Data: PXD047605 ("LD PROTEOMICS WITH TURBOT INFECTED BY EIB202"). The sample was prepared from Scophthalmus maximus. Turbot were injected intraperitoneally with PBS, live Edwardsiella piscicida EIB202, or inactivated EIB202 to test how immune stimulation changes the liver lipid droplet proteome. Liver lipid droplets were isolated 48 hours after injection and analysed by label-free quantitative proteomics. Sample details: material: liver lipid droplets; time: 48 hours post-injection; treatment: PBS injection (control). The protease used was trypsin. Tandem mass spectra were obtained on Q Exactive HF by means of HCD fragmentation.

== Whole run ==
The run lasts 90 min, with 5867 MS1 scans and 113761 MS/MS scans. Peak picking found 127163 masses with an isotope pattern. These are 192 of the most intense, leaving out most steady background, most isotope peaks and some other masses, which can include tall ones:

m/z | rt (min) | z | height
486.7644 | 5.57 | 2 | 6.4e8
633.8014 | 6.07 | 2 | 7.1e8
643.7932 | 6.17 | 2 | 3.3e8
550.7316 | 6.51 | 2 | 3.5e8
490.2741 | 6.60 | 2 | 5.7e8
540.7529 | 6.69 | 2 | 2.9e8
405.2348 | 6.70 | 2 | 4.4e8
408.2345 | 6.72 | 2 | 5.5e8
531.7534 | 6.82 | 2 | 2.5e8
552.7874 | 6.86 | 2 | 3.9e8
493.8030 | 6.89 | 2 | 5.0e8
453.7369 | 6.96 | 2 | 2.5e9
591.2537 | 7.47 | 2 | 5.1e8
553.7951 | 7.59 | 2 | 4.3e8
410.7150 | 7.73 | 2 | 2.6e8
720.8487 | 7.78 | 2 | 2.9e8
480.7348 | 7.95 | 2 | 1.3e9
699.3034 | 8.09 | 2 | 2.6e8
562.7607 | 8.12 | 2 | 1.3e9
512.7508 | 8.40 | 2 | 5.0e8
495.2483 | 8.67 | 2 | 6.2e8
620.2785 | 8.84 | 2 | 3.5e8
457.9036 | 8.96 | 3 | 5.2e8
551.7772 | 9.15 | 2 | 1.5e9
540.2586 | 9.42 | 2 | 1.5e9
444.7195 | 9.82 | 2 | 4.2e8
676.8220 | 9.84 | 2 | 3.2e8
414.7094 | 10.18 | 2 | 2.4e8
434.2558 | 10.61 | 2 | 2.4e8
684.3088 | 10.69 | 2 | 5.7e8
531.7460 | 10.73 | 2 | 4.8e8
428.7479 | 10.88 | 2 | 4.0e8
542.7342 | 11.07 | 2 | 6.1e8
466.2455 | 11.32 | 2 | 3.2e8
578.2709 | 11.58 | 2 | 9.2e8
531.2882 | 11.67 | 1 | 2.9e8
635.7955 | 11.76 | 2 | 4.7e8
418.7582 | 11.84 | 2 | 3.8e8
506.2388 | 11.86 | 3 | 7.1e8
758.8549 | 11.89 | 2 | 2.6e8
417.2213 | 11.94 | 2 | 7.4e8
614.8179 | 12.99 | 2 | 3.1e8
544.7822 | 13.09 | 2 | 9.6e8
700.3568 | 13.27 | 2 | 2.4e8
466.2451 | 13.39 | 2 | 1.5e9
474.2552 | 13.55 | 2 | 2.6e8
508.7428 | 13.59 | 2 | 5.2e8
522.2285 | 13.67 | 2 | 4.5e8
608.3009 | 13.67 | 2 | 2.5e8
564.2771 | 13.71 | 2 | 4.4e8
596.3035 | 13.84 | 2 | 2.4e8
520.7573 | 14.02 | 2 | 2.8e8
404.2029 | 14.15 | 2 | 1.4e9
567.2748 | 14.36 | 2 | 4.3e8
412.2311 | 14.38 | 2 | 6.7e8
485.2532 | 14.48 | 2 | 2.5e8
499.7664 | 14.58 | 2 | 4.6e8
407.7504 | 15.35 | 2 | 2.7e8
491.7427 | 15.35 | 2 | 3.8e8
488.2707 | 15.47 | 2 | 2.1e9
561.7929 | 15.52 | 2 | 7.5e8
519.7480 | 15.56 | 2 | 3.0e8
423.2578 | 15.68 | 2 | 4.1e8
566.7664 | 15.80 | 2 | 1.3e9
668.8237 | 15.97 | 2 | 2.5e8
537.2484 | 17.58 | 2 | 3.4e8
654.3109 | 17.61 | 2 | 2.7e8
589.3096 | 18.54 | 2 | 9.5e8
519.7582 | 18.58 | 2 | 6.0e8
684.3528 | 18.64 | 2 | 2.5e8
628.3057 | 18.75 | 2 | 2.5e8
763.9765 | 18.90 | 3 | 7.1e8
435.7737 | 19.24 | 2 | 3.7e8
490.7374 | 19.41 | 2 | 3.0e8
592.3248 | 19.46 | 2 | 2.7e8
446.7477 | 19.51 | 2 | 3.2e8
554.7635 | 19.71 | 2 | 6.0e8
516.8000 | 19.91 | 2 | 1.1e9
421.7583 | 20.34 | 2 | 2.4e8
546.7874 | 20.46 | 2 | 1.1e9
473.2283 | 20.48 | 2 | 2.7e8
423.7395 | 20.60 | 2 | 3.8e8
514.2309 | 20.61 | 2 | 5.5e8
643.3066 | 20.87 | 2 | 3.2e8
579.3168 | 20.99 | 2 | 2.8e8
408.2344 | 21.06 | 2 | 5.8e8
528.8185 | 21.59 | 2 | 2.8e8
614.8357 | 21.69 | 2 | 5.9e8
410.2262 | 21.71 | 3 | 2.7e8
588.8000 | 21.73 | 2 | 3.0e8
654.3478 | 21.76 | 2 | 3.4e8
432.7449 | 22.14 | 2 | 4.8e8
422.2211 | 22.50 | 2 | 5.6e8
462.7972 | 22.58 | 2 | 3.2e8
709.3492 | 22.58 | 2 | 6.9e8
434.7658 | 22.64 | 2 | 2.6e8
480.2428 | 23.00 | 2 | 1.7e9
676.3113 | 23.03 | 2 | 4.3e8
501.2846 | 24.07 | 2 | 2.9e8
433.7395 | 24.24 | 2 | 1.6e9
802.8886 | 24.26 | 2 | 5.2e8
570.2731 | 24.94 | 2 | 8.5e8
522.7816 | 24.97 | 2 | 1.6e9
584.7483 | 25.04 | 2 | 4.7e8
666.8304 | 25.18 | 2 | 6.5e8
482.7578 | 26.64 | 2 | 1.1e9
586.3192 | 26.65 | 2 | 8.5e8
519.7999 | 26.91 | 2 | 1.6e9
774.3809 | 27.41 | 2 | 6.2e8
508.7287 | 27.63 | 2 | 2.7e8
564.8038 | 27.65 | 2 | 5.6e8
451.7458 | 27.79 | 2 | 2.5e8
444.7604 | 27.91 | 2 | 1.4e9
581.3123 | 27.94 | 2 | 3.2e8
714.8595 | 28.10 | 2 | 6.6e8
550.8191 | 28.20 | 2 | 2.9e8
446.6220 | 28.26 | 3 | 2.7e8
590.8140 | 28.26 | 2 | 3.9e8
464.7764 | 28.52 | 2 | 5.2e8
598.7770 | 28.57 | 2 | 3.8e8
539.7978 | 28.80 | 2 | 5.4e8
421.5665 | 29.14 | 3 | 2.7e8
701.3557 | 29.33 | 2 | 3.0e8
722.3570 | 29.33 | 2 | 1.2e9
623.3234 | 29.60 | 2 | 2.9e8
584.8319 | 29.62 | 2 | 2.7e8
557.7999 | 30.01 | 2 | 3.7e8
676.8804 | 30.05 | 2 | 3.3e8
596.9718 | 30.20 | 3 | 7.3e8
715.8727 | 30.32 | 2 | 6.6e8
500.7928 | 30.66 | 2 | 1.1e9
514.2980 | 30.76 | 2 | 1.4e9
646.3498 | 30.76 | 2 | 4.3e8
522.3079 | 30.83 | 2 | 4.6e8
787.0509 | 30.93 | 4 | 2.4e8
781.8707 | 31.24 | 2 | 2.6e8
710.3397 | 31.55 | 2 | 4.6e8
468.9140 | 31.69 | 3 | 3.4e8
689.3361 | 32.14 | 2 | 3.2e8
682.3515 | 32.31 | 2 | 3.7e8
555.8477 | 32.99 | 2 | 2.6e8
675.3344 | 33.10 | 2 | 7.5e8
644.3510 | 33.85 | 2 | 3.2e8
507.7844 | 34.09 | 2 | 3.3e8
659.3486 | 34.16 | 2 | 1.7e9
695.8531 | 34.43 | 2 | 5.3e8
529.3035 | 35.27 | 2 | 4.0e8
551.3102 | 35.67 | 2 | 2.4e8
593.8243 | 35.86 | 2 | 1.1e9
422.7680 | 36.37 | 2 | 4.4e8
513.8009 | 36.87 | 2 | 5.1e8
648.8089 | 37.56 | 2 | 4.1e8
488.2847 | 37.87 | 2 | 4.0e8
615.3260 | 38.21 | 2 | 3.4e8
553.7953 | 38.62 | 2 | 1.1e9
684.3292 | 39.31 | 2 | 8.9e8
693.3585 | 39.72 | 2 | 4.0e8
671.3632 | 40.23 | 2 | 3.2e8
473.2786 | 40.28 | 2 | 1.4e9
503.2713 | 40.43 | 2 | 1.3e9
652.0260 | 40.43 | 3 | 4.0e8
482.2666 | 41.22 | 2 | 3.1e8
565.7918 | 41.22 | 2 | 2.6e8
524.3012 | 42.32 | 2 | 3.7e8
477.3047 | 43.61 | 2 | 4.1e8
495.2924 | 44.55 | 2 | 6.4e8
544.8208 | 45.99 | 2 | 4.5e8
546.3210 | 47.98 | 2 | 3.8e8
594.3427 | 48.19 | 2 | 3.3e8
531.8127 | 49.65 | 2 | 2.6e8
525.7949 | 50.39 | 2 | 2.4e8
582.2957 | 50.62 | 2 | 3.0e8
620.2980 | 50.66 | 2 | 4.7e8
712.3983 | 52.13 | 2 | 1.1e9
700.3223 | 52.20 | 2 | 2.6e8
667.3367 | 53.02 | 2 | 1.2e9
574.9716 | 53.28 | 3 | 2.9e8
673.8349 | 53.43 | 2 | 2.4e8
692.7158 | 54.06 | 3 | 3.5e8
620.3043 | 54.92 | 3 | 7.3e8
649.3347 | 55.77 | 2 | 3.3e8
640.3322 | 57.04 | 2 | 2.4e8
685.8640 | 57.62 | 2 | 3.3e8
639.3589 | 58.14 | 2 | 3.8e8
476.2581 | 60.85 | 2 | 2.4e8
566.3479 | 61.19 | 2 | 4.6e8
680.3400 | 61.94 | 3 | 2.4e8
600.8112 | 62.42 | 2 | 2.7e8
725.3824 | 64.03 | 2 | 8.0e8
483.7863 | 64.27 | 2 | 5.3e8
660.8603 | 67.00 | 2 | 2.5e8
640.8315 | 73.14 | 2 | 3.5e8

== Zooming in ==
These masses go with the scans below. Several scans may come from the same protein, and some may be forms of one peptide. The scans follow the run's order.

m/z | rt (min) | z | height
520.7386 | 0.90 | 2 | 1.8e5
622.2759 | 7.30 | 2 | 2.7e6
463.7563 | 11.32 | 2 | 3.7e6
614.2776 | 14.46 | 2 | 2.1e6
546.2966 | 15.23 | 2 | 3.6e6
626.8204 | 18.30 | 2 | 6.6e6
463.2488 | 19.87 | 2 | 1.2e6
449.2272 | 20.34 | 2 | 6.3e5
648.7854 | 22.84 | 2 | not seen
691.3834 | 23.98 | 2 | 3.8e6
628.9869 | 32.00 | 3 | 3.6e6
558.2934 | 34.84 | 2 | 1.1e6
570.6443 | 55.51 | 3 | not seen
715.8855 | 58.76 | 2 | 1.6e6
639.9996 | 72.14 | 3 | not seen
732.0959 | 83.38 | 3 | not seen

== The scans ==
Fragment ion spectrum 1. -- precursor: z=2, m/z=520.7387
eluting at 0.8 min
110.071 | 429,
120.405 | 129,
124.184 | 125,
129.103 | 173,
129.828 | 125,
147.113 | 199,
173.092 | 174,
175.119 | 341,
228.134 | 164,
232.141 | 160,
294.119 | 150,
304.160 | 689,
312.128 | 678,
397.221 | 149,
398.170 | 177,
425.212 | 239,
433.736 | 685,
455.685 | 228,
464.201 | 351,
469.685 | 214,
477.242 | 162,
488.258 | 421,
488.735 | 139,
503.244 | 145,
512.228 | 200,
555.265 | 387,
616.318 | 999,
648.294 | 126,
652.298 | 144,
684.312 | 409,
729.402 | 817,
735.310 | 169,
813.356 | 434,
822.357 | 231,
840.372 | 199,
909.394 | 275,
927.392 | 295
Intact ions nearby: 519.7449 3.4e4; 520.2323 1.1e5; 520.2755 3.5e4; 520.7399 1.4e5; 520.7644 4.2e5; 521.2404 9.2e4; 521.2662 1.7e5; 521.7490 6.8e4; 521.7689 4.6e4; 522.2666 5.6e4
Likeliest peptide: INEEGHEGR (prob. 90%)
Identified fragments:
- 175.119: y1
- 232.141: y2
- 555.265: y5
- 684.312: y6
- 813.356: y7
- 927.392: y8
- 464.201: y8^2
- 228.134: b2
- 398.170: y7-H2O^2
- 909.394: y8-H2O
- 455.685: y8-NH3^2
- 512.228: parent-NH3^2
- 110.071: H immonium

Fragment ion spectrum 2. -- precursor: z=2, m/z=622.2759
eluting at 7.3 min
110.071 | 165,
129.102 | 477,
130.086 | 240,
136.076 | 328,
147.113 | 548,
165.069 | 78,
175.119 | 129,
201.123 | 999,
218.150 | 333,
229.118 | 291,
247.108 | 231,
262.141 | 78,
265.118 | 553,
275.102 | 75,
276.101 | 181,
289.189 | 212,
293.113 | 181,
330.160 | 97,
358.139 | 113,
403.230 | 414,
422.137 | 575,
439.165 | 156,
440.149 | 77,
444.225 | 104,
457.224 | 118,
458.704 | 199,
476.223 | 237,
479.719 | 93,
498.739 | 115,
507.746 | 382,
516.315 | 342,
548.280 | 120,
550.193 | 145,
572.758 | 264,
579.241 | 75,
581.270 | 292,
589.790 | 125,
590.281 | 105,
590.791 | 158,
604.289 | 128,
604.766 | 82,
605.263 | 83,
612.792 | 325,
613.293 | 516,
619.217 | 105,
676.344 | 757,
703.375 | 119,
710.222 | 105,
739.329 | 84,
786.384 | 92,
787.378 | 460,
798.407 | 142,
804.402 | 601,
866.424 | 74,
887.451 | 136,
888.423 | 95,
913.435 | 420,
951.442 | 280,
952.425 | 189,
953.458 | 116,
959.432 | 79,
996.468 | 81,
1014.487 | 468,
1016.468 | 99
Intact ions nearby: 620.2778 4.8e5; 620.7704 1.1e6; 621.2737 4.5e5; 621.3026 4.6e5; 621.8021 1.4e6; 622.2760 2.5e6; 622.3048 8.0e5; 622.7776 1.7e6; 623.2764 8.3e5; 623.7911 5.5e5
Likeliest peptide: EYM[+15.9949]QC[+57.0215]INAAK (prob. 99%)
Identified fragments:
- 147.113: y1
- 218.150: y2
- 289.189: y3
- 403.230: y4
- 516.315: y5
- 676.344: y6
- 804.402: y7
- 951.442: y8
- 476.223: y8^2
- 293.113: b2
- 440.149: b3
- 129.102: y1-H2O
- 130.086: y1-NH3
- 201.123: y2-NH3
- 330.160: y6-NH3^2
- 787.378: y7-NH3
- 444.225: y8-CH4SO^2
- 275.102: b2-H2O
- 422.137: b3-H2O
- 550.193: b4-H2O
- 710.222: b5-H2O
- 265.118: a2
- 590.281: parent-CH4SO^2
- 276.101: M[+15.9949]Q internal
- 439.165: YM[+15.9949]Q internal
- 136.076: Y immonium

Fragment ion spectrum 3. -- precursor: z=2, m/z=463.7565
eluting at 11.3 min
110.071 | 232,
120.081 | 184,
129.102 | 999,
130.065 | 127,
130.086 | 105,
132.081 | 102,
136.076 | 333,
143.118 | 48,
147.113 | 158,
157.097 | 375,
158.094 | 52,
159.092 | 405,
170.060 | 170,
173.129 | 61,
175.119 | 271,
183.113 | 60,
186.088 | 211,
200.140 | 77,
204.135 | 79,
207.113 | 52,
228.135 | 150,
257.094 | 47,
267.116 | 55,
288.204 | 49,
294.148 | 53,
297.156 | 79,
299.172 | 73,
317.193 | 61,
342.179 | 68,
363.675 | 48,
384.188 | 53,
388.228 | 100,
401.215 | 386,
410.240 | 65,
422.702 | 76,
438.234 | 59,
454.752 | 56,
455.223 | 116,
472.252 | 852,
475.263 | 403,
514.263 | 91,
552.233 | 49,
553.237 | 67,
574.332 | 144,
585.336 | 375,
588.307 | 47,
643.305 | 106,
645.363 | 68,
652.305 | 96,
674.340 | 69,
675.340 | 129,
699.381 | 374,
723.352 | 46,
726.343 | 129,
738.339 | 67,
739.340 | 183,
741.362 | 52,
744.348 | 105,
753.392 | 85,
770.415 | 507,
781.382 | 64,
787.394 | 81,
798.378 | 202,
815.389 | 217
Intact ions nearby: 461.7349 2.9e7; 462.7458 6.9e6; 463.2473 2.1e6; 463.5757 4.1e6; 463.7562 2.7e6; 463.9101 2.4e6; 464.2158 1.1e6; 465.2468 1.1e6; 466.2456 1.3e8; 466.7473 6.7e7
Likeliest peptide: GVANIAPER (prob. 99%)
Identified fragments:
- 175.119: y1
- 401.215: y3
- 472.252: y4
- 585.336: y5
- 699.381: y6
- 770.415: y7
- 157.097: b2
- 228.135: b3
- 342.179: b4
- 158.094: y1-NH3
- 384.188: y3-NH3
- 455.223: y4-NH3
- 753.392: y7-NH3
- 438.234: b5-NH3
- 129.102: a2
- 200.140: a3
- 454.752: parent-H2O^2
- 186.088: AN internal
- 299.172: ANI internal

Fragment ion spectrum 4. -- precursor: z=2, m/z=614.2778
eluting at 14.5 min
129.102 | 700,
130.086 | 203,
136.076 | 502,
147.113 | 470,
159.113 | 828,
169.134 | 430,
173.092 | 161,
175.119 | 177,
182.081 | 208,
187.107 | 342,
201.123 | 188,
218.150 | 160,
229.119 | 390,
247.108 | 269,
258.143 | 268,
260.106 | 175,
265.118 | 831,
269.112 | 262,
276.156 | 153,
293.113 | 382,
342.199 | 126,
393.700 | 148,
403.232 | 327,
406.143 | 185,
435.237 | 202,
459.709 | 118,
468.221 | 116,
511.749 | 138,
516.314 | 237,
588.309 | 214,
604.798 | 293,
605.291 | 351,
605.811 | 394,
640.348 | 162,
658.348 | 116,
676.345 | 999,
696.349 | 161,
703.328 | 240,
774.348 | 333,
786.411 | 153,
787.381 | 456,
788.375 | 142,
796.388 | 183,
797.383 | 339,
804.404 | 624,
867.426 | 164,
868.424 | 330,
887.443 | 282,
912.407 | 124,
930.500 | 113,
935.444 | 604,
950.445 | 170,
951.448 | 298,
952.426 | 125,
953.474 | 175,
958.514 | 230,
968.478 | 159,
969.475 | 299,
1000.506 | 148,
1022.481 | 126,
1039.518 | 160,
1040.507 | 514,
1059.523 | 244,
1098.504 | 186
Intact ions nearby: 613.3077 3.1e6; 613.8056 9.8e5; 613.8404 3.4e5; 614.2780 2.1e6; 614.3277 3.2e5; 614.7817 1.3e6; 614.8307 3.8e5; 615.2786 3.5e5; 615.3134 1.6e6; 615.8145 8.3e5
Compared with scan 2, this peptide measures about 16.00 Da lighter. Shared peaks include that scan's b2, y1, y2, y4, y5, y6 and y7. Shifted by that mass, divided by the ion's charge: scan 2's y8 to 935.444, y8^2 to 468.221.
Likeliest peptide: EYMQC[+57.0215]INAAK (prob. 99%)
Identified fragments:
- 147.113: y1
- 218.150: y2
- 403.232: y4
- 516.314: y5
- 676.345: y6
- 804.404: y7
- 935.444: y8
- 468.221: y8^2
- 1098.504: y9
- 293.113: b2
- 129.102: y1-H2O
- 130.086: y1-NH3
- 201.123: y2-NH3
- 787.381: y7-NH3
- 459.709: y8-NH3^2
- 406.143: b3-H2O
- 265.118: a2
- 136.076: Y immonium

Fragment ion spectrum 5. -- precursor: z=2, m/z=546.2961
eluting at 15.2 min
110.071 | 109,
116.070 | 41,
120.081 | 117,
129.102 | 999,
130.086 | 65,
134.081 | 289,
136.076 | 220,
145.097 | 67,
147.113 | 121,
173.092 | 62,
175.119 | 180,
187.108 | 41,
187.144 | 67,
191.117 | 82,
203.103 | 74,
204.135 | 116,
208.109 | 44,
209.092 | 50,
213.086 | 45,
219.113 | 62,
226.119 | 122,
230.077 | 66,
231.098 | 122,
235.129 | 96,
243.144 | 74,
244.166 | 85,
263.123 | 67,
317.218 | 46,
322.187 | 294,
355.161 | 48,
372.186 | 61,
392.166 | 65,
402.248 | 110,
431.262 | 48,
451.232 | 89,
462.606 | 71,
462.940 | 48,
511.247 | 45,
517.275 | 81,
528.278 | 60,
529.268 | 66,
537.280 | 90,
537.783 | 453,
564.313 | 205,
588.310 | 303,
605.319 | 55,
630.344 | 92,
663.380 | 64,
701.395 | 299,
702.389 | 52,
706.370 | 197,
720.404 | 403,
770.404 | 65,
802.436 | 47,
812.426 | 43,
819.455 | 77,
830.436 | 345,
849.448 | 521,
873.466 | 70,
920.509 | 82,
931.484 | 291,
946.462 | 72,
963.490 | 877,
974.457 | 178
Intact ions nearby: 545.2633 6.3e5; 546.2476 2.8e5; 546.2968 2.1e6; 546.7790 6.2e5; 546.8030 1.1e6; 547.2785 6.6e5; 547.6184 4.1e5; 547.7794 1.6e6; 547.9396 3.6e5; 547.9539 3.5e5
Likeliest peptide: KNEGVIEFR (prob. 99%)
Identified fragments:
- 175.119: y1
- 322.187: y2
- 451.232: y3
- 564.313: y4
- 663.380: y5
- 720.404: y6
- 849.448: y7
- 963.490: y8
- 243.144: b2
- 372.186: b3
- 528.278: b5
- 770.404: b7
- 702.389: y6-H2O
- 946.462: y8-NH3
- 226.119: b2-NH3
- 355.161: b3-NH3
- 511.247: b5-NH3
- 537.783: parent-NH3^2
- 120.081: F immonium

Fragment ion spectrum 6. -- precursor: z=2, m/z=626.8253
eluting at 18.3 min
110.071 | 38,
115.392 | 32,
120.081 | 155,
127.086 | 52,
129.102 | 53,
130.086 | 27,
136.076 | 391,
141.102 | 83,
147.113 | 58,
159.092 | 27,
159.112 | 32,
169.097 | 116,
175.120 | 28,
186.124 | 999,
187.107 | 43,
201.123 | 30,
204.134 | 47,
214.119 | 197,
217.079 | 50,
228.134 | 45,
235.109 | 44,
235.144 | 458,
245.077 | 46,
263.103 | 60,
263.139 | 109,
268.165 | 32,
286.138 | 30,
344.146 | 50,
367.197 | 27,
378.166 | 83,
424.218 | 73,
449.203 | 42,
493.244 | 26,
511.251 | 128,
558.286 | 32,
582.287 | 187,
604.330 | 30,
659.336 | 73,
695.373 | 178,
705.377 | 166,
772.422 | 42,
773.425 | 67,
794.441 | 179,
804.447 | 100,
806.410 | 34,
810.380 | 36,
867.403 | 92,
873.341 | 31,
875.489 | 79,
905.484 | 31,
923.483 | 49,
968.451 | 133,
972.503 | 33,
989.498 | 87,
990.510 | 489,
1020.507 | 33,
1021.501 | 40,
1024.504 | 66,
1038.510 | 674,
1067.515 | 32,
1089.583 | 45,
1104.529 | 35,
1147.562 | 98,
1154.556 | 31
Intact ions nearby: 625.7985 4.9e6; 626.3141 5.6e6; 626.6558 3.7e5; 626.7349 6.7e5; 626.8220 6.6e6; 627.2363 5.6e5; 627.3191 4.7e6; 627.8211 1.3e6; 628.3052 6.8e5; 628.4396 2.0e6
Likeliest peptide: YVDAVTDQTIK (prob. 99%)
Identified fragments:
- 147.113: y1
- 604.330: y5
- 705.377: y6
- 804.447: y7
- 875.489: y8
- 990.510: y9
- 1089.583: y10
- 263.139: b2
- 378.166: b3
- 449.203: b4
- 129.102: y1-H2O
- 130.086: y1-NH3
- 972.503: y9-H2O
- 235.144: a2
- 286.138: VDA internal
- 136.076: Y immonium
Probably co-isolated: VSVTGGPYC[+57.0215]VSK/2 at m/z 627.31, with b2 187.107, y4 493.244, y7 810.380, y8 867.403, y9 968.451, y10 1067.515, y11 1154.556

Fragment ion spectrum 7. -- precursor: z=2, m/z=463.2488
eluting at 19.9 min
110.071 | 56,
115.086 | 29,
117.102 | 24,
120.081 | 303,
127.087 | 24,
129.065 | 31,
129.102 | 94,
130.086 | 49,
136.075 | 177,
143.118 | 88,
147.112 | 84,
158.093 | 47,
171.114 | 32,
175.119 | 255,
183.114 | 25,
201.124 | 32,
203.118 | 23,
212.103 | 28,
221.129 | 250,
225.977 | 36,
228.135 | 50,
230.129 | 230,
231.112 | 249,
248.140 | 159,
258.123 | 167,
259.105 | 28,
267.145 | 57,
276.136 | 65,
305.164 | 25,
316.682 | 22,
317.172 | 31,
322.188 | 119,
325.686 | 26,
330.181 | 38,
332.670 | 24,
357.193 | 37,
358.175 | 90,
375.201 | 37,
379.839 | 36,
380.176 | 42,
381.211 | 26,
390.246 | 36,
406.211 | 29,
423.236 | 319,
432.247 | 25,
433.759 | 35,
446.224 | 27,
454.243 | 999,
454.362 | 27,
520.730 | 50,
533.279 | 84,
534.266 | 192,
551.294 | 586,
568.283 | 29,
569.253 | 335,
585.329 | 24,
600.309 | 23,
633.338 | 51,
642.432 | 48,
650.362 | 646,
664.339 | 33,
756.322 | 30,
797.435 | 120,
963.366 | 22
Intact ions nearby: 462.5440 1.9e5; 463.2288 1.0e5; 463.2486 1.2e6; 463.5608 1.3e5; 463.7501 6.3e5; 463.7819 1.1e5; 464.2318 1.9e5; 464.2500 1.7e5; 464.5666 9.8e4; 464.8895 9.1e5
Likeliest peptide: QFVQTFR (prob. 99%)
Identified fragments:
- 175.119: y1
- 322.188: y2
- 423.236: y3
- 551.294: y4
- 650.362: y5
- 325.686: y5^2
- 797.435: y6
- 276.136: b2
- 375.201: b3
- 158.093: y1-NH3
- 305.164: y2-NH3
- 406.211: y3-NH3
- 533.279: y4-H2O
- 534.266: y4-NH3
- 267.145: y4-H2O^2
- 633.338: y5-NH3
- 316.682: y5-H2O^2
- 317.172: y5-NH3^2
- 258.123: b2-H2O
- 259.105: b2-NH3
- 357.193: b3-H2O
- 358.175: b3-NH3
- 248.140: a2
- 454.243: parent-H2O^2
- 228.135: VQ internal
- 120.081: F immonium

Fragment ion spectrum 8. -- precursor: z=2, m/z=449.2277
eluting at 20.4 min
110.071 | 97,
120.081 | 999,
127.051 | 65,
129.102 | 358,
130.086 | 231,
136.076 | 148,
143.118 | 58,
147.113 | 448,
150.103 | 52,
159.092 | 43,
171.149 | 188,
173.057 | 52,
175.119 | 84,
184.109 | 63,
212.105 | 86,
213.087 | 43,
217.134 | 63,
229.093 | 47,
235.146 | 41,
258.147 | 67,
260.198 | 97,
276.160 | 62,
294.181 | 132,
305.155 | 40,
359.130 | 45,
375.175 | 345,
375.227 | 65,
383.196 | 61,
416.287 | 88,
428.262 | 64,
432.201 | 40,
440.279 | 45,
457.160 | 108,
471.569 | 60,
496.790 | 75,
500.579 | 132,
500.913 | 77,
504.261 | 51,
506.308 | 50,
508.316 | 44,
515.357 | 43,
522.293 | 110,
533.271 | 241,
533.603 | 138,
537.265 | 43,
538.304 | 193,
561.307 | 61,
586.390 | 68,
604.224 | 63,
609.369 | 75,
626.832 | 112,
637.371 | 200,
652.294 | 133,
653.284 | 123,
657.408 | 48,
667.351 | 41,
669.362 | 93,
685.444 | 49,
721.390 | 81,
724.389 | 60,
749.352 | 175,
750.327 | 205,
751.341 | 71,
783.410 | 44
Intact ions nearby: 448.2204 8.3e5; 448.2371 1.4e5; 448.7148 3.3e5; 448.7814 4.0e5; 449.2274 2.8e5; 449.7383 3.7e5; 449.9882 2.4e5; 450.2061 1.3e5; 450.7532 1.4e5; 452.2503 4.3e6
Likeliest peptide: NNFFVEK (prob. 99%)
Identified fragments:
- 147.113: y1
- 276.160: y2
- 375.227: y3
- 522.293: y4
- 669.362: y5
- 783.410: y6
- 229.093: b2
- 751.341: b6
- 129.102: y1-H2O
- 130.086: y1-NH3
- 258.147: y2-H2O
- 383.196: y6-H2O^2
- 120.081: F immonium

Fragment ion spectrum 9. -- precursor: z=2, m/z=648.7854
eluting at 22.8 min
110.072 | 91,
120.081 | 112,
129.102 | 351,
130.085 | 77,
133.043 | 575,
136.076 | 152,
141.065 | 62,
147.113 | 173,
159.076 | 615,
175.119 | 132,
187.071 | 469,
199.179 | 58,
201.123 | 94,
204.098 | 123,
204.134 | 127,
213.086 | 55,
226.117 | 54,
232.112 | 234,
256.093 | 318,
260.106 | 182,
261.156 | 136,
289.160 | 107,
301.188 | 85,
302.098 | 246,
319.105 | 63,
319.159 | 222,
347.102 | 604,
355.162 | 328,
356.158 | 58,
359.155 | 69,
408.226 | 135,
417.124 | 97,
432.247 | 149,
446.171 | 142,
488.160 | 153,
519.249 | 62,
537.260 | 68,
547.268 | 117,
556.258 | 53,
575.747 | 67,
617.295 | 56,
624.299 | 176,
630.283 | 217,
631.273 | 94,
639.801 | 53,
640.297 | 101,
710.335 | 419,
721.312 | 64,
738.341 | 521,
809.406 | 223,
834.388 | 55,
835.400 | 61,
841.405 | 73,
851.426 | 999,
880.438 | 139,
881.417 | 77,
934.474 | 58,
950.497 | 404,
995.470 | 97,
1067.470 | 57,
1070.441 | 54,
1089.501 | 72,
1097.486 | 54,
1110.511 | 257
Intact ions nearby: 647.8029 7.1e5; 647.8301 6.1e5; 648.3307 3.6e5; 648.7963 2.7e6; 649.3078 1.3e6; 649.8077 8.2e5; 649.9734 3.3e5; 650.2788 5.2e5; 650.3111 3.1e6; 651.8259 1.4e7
Likeliest peptide: DADDAVYDLN[+0.9840]GK (prob. 99%)
Identified fragments:
- 147.113: y1
- 204.134: y2
- 319.159: y3
- 432.247: y4
- 547.268: y5
- 710.335: y6
- 809.406: y7
- 880.438: y8
- 995.470: y9
- 1110.511: y10
- 187.071: b2
- 302.098: b3
- 417.124: b4
- 488.160: b5
- 129.102: y1-H2O
- 130.085: y1-NH3
- 159.076: a2
- 136.076: Y immonium

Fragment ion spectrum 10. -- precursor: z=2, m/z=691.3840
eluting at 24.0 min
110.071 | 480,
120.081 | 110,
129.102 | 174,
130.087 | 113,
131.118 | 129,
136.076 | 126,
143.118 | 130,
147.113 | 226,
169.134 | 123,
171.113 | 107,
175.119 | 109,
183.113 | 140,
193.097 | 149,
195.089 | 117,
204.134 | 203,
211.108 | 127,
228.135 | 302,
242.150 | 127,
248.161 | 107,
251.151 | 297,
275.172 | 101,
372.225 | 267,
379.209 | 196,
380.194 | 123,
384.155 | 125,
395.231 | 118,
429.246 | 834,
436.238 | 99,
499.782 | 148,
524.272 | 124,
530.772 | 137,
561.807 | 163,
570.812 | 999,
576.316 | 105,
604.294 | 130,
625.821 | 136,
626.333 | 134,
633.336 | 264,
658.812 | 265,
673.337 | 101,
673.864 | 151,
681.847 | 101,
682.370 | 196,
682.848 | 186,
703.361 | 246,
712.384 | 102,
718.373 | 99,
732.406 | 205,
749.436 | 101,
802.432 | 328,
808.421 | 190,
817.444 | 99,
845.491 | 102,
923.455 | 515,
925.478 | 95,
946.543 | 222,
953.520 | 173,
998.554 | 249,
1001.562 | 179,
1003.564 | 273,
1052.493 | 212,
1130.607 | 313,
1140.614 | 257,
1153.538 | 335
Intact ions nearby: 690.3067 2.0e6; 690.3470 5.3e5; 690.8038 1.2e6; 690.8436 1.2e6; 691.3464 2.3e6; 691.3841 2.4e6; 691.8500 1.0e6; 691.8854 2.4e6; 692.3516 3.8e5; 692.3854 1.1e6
Likeliest peptide: LHEALVTEEALR selected as M+1 (prob. 60%) / anything else (prob. 40%)
Identified fragments:
- 175.119: y1
- 718.373: y6
- 817.444: y7
- 1001.562: y9
- 1130.607: y10
- 251.151: b2
- 380.194: b3
- 625.821: y11-NH3^2
- 682.370: parent-NH3^2
- 110.071: H immonium

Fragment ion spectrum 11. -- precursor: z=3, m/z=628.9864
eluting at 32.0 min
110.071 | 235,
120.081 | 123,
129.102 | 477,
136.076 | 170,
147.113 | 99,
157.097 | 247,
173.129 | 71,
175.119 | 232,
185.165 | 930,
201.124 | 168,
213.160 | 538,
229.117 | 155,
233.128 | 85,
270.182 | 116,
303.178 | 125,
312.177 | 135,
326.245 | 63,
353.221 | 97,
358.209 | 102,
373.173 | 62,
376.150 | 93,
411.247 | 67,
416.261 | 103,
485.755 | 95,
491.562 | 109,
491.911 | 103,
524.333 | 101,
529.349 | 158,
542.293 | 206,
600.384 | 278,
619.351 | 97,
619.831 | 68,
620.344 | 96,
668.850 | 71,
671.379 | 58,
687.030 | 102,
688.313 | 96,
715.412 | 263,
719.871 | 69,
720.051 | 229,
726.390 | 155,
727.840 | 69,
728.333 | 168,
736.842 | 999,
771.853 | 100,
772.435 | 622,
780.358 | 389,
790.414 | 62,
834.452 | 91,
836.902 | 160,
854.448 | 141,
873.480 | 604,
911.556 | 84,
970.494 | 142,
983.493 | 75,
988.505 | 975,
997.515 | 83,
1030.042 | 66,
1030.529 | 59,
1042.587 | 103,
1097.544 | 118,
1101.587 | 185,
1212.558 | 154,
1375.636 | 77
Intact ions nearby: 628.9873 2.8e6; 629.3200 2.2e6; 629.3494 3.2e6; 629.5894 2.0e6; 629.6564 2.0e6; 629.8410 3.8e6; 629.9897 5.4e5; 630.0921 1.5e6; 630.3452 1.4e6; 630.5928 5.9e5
Likeliest peptide: VILSPYDNEQSDLVHR (prob. 99%)
Identified fragments:
- 175.119: y1
- 312.177: y2
- 411.247: y3
- 524.333: y4
- 726.390: y6
- 854.448: y7
- 983.493: y8
- 1097.544: y9
- 1212.558: y10
- 1375.636: y11
- 688.313: y11^2
- 736.842: y12^2
- 780.358: y13^2
- 836.902: y14^2
- 213.160: b2
- 326.245: b3
- 727.840: y12-H2O^2
- 728.333: y12-NH3^2
- 771.853: y13-NH3^2
- 185.165: a2
- 173.129: LS-CO internal
- 201.124: LS internal
- 229.117: DL internal
- 376.150: PYD internal
- 110.071: H immonium
- 136.076: Y immonium

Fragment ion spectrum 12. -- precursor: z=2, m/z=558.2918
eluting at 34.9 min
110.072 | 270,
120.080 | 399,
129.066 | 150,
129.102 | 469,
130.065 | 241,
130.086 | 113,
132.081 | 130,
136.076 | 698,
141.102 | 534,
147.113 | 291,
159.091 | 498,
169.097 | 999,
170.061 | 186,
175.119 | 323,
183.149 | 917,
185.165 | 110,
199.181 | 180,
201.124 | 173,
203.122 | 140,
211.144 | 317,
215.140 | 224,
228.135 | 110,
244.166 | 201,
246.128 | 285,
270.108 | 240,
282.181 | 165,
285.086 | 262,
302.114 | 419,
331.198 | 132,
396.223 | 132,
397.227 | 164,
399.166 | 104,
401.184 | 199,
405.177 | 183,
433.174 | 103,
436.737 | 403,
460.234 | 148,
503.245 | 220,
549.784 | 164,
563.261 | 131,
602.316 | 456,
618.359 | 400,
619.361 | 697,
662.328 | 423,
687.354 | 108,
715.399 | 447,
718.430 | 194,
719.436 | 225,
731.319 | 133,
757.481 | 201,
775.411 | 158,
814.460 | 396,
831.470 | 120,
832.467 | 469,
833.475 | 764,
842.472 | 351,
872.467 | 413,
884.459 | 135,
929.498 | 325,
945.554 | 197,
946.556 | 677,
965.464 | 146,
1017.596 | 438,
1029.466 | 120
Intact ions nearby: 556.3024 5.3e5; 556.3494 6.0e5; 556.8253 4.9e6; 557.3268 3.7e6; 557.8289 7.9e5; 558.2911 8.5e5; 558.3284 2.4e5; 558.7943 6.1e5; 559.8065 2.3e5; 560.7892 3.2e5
Likeliest peptide: WDVIVGDSPK (prob. 99%)
Identified fragments:
- 147.113: y1
- 244.166: y2
- 331.198: y3
- 503.245: y5
- 602.316: y6
- 715.399: y7
- 814.460: y8
- 929.498: y9
- 302.114: b2
- 401.184: b3
- 129.102: y1-H2O
- 130.086: y1-NH3
- 159.091: W immonium

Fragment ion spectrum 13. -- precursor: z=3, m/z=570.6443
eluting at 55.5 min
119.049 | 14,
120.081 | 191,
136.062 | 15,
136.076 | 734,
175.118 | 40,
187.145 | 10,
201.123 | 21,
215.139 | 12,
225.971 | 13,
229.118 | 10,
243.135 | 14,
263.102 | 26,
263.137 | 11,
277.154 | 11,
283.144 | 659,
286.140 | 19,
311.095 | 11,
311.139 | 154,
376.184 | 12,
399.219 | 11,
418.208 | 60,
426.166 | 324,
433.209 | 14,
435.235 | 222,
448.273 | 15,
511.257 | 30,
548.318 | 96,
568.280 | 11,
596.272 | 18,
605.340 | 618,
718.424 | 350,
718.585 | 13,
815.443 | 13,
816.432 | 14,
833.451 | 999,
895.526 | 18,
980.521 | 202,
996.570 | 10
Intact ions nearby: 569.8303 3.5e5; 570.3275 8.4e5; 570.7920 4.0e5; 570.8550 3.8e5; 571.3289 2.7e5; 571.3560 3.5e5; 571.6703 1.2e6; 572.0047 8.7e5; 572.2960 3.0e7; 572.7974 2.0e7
Likeliest peptide: not identified

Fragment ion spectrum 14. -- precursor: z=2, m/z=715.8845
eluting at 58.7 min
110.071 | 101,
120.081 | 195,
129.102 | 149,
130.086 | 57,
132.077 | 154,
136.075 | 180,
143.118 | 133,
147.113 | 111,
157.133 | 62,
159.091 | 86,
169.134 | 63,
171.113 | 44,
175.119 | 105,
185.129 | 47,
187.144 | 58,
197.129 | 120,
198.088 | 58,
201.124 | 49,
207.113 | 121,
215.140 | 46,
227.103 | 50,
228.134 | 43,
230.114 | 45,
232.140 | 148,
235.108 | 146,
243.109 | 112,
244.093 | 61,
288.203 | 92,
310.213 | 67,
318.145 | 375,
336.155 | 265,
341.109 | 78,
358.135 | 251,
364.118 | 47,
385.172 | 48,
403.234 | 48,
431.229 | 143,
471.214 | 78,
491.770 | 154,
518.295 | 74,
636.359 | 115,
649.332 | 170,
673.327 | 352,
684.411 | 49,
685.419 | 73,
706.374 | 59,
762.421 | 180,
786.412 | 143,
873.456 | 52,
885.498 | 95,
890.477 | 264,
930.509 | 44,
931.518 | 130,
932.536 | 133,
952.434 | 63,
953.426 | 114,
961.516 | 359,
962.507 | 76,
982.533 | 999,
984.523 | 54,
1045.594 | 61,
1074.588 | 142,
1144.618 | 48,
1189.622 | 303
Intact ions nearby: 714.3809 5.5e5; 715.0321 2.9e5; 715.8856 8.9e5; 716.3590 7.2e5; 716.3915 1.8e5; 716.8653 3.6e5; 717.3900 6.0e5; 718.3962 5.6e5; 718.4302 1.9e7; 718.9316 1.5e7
Likeliest peptide: SFTLPVLPTQN[+0.9840]GR (prob. 95%)
Identified fragments:
- 175.119: y1
- 232.140: y2
- 673.327: y6
- 786.412: y7
- 982.533: y9
- 491.770: y9^2
- 235.108: b2
- 336.155: b3
- 318.145: b3-H2O
- 431.229: b4-H2O
- 207.113: a2
- 310.213: LPV internal
- 120.081: F immonium

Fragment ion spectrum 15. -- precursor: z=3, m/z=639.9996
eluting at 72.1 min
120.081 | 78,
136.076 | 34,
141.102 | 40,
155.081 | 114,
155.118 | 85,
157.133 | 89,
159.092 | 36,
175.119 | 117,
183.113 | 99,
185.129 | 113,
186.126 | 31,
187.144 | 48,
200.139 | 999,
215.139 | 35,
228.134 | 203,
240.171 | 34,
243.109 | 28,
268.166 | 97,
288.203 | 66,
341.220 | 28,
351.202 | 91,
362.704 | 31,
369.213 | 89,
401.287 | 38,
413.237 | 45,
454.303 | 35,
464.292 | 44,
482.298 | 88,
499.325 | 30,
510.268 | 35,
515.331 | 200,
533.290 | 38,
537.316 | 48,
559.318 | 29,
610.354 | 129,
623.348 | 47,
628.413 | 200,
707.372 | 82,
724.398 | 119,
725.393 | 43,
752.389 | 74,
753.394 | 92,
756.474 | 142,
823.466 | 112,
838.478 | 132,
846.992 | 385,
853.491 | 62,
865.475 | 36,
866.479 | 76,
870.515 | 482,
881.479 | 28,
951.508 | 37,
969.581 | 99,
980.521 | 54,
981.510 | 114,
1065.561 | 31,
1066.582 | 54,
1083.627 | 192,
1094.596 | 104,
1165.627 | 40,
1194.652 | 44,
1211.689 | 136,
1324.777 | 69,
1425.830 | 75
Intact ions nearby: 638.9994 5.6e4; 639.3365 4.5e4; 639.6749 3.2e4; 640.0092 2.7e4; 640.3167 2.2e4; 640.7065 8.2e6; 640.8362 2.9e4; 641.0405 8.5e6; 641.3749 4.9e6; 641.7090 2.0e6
Likeliest peptide: no peptide assigned
Part of the spectrum fits: NIPGITLQNVNQLNLLR/3 at m/z 640.70, with y1 175.119, b2 228.134, y2 288.203, y3 401.287, y4 515.331, y5 628.413, y6 756.474, y7 870.515, y8 969.581, y9 1083.627, y10 1211.689, y11 1324.777

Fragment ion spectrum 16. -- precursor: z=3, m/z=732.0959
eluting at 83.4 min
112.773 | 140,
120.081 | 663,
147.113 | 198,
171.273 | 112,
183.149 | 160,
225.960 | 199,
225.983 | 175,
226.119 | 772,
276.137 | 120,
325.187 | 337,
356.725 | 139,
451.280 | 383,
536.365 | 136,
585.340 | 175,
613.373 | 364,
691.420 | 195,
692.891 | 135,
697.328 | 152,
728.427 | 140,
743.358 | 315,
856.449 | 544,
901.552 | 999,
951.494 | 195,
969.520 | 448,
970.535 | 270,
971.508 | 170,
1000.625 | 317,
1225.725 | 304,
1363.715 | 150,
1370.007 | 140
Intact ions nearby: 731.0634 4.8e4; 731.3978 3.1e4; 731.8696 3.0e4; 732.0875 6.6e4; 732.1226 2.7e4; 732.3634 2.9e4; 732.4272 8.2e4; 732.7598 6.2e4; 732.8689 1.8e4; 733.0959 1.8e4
Likeliest peptide: DEKEQLIIPQVPLFNILGK (prob. 90%)
Identified fragments:
- 147.113: y1
- 691.420: y6
- 901.552: y8
- 451.280: y8^2
- 1000.625: y9
- 1225.725: y11
- 613.373: y11^2
- 743.358: b6
- 856.449: b7
- 969.520: b8
- 226.119: PQ internal
- 325.187: PQV internal
- 585.340: PLFNI internal
- 120.081: F immonium

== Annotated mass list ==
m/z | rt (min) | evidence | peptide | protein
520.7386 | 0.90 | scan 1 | INEEGHEGR | a variant or close relative of Dehydrogenase/reductase SDR family member on chromosome X-like (A0A2U9AW63)
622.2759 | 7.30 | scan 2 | EYM[+15.9949]QC[+57.0215]INAAK | chchd6a
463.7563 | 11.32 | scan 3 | GVANIAPER | chchd6a
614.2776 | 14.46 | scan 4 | EYMQC[+57.0215]INAAK | chchd6a
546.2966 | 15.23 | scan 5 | KNEGVIEFR | RRM domain-containing protein (A0A6A4RZR5)
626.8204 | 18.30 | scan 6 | YVDAVTDQTIK | PSMD12
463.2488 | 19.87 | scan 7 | QFVQTFR | Dehydrogenase/reductase SDR family member on chromosome X-like (A0A2U9AW63)
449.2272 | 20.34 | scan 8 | NNFFVEK | Ubiquitin carboxyl-terminal hydrolase 39 (A0A6A4SKX9)
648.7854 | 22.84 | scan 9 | DADDAVYDLN[+0.9840]GK | RRM domain-containing protein (A0A6A4RZR5)
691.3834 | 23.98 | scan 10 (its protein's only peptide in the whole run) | LHEALVTEEALR selected as M+1 (uncertain) | Multiple epidermal growth factor-like domains protein 8 (A0A6A4TPT9), if the peptide is right (rests on one peptide)
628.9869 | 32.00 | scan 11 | VILSPYDNEQSDLVHR | PSMD12
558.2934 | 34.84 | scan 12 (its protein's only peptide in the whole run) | WDVIVGDSPK | Multiple epidermal growth factor-like domains protein 8 (A0A6A4TPT9) (rests on one peptide)
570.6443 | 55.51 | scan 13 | unassigned | -
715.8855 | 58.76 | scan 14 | SFTLPVLPTQN[+0.9840]GR | Dehydrogenase/reductase SDR family member on chromosome X-like (A0A2U9AW63)
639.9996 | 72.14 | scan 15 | unassigned | -
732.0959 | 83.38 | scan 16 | DEKEQLIIPQVPLFNILGK | Ubiquitin carboxyl-terminal hydrolase 39 (A0A6A4SKX9)

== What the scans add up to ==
- Scans 1, 7 and 14: 3 peptides of Dehydrogenase/reductase SDR family member on chromosome X-like (SMAX5B_000913, A0A2U9AW63) or of its close relatives.
- Scans 2, 3 and 4: 2 peptides of Coiled-coil-helix-coiled-coil-helix domain containing 6a (chchd6a, A0A8D2ZZ86). These scans cover residues 39-47 and 233-242 of its 279 residues.
- Scans 5 and 9: 2 peptides of RRM domain-containing protein (F2P81_023253, A0A6A4RZR5). These scans cover residues 47-58 and 138-146 of its 410 residues.
- Scans 6 and 11: 2 peptides of 26S proteasome non-ATPase regulatory subunit 12 (PSMD12, A0A8D3CGD5). These scans cover residues 128-138 and 291-306 of its 473 residues.
- Scans 8 and 16: 2 peptides of Ubiquitin carboxyl-terminal hydrolase 39 (F2P81_013943, A0A6A4SKX9). These scans cover residues 337-355 and 394-400 of its 1336 residues.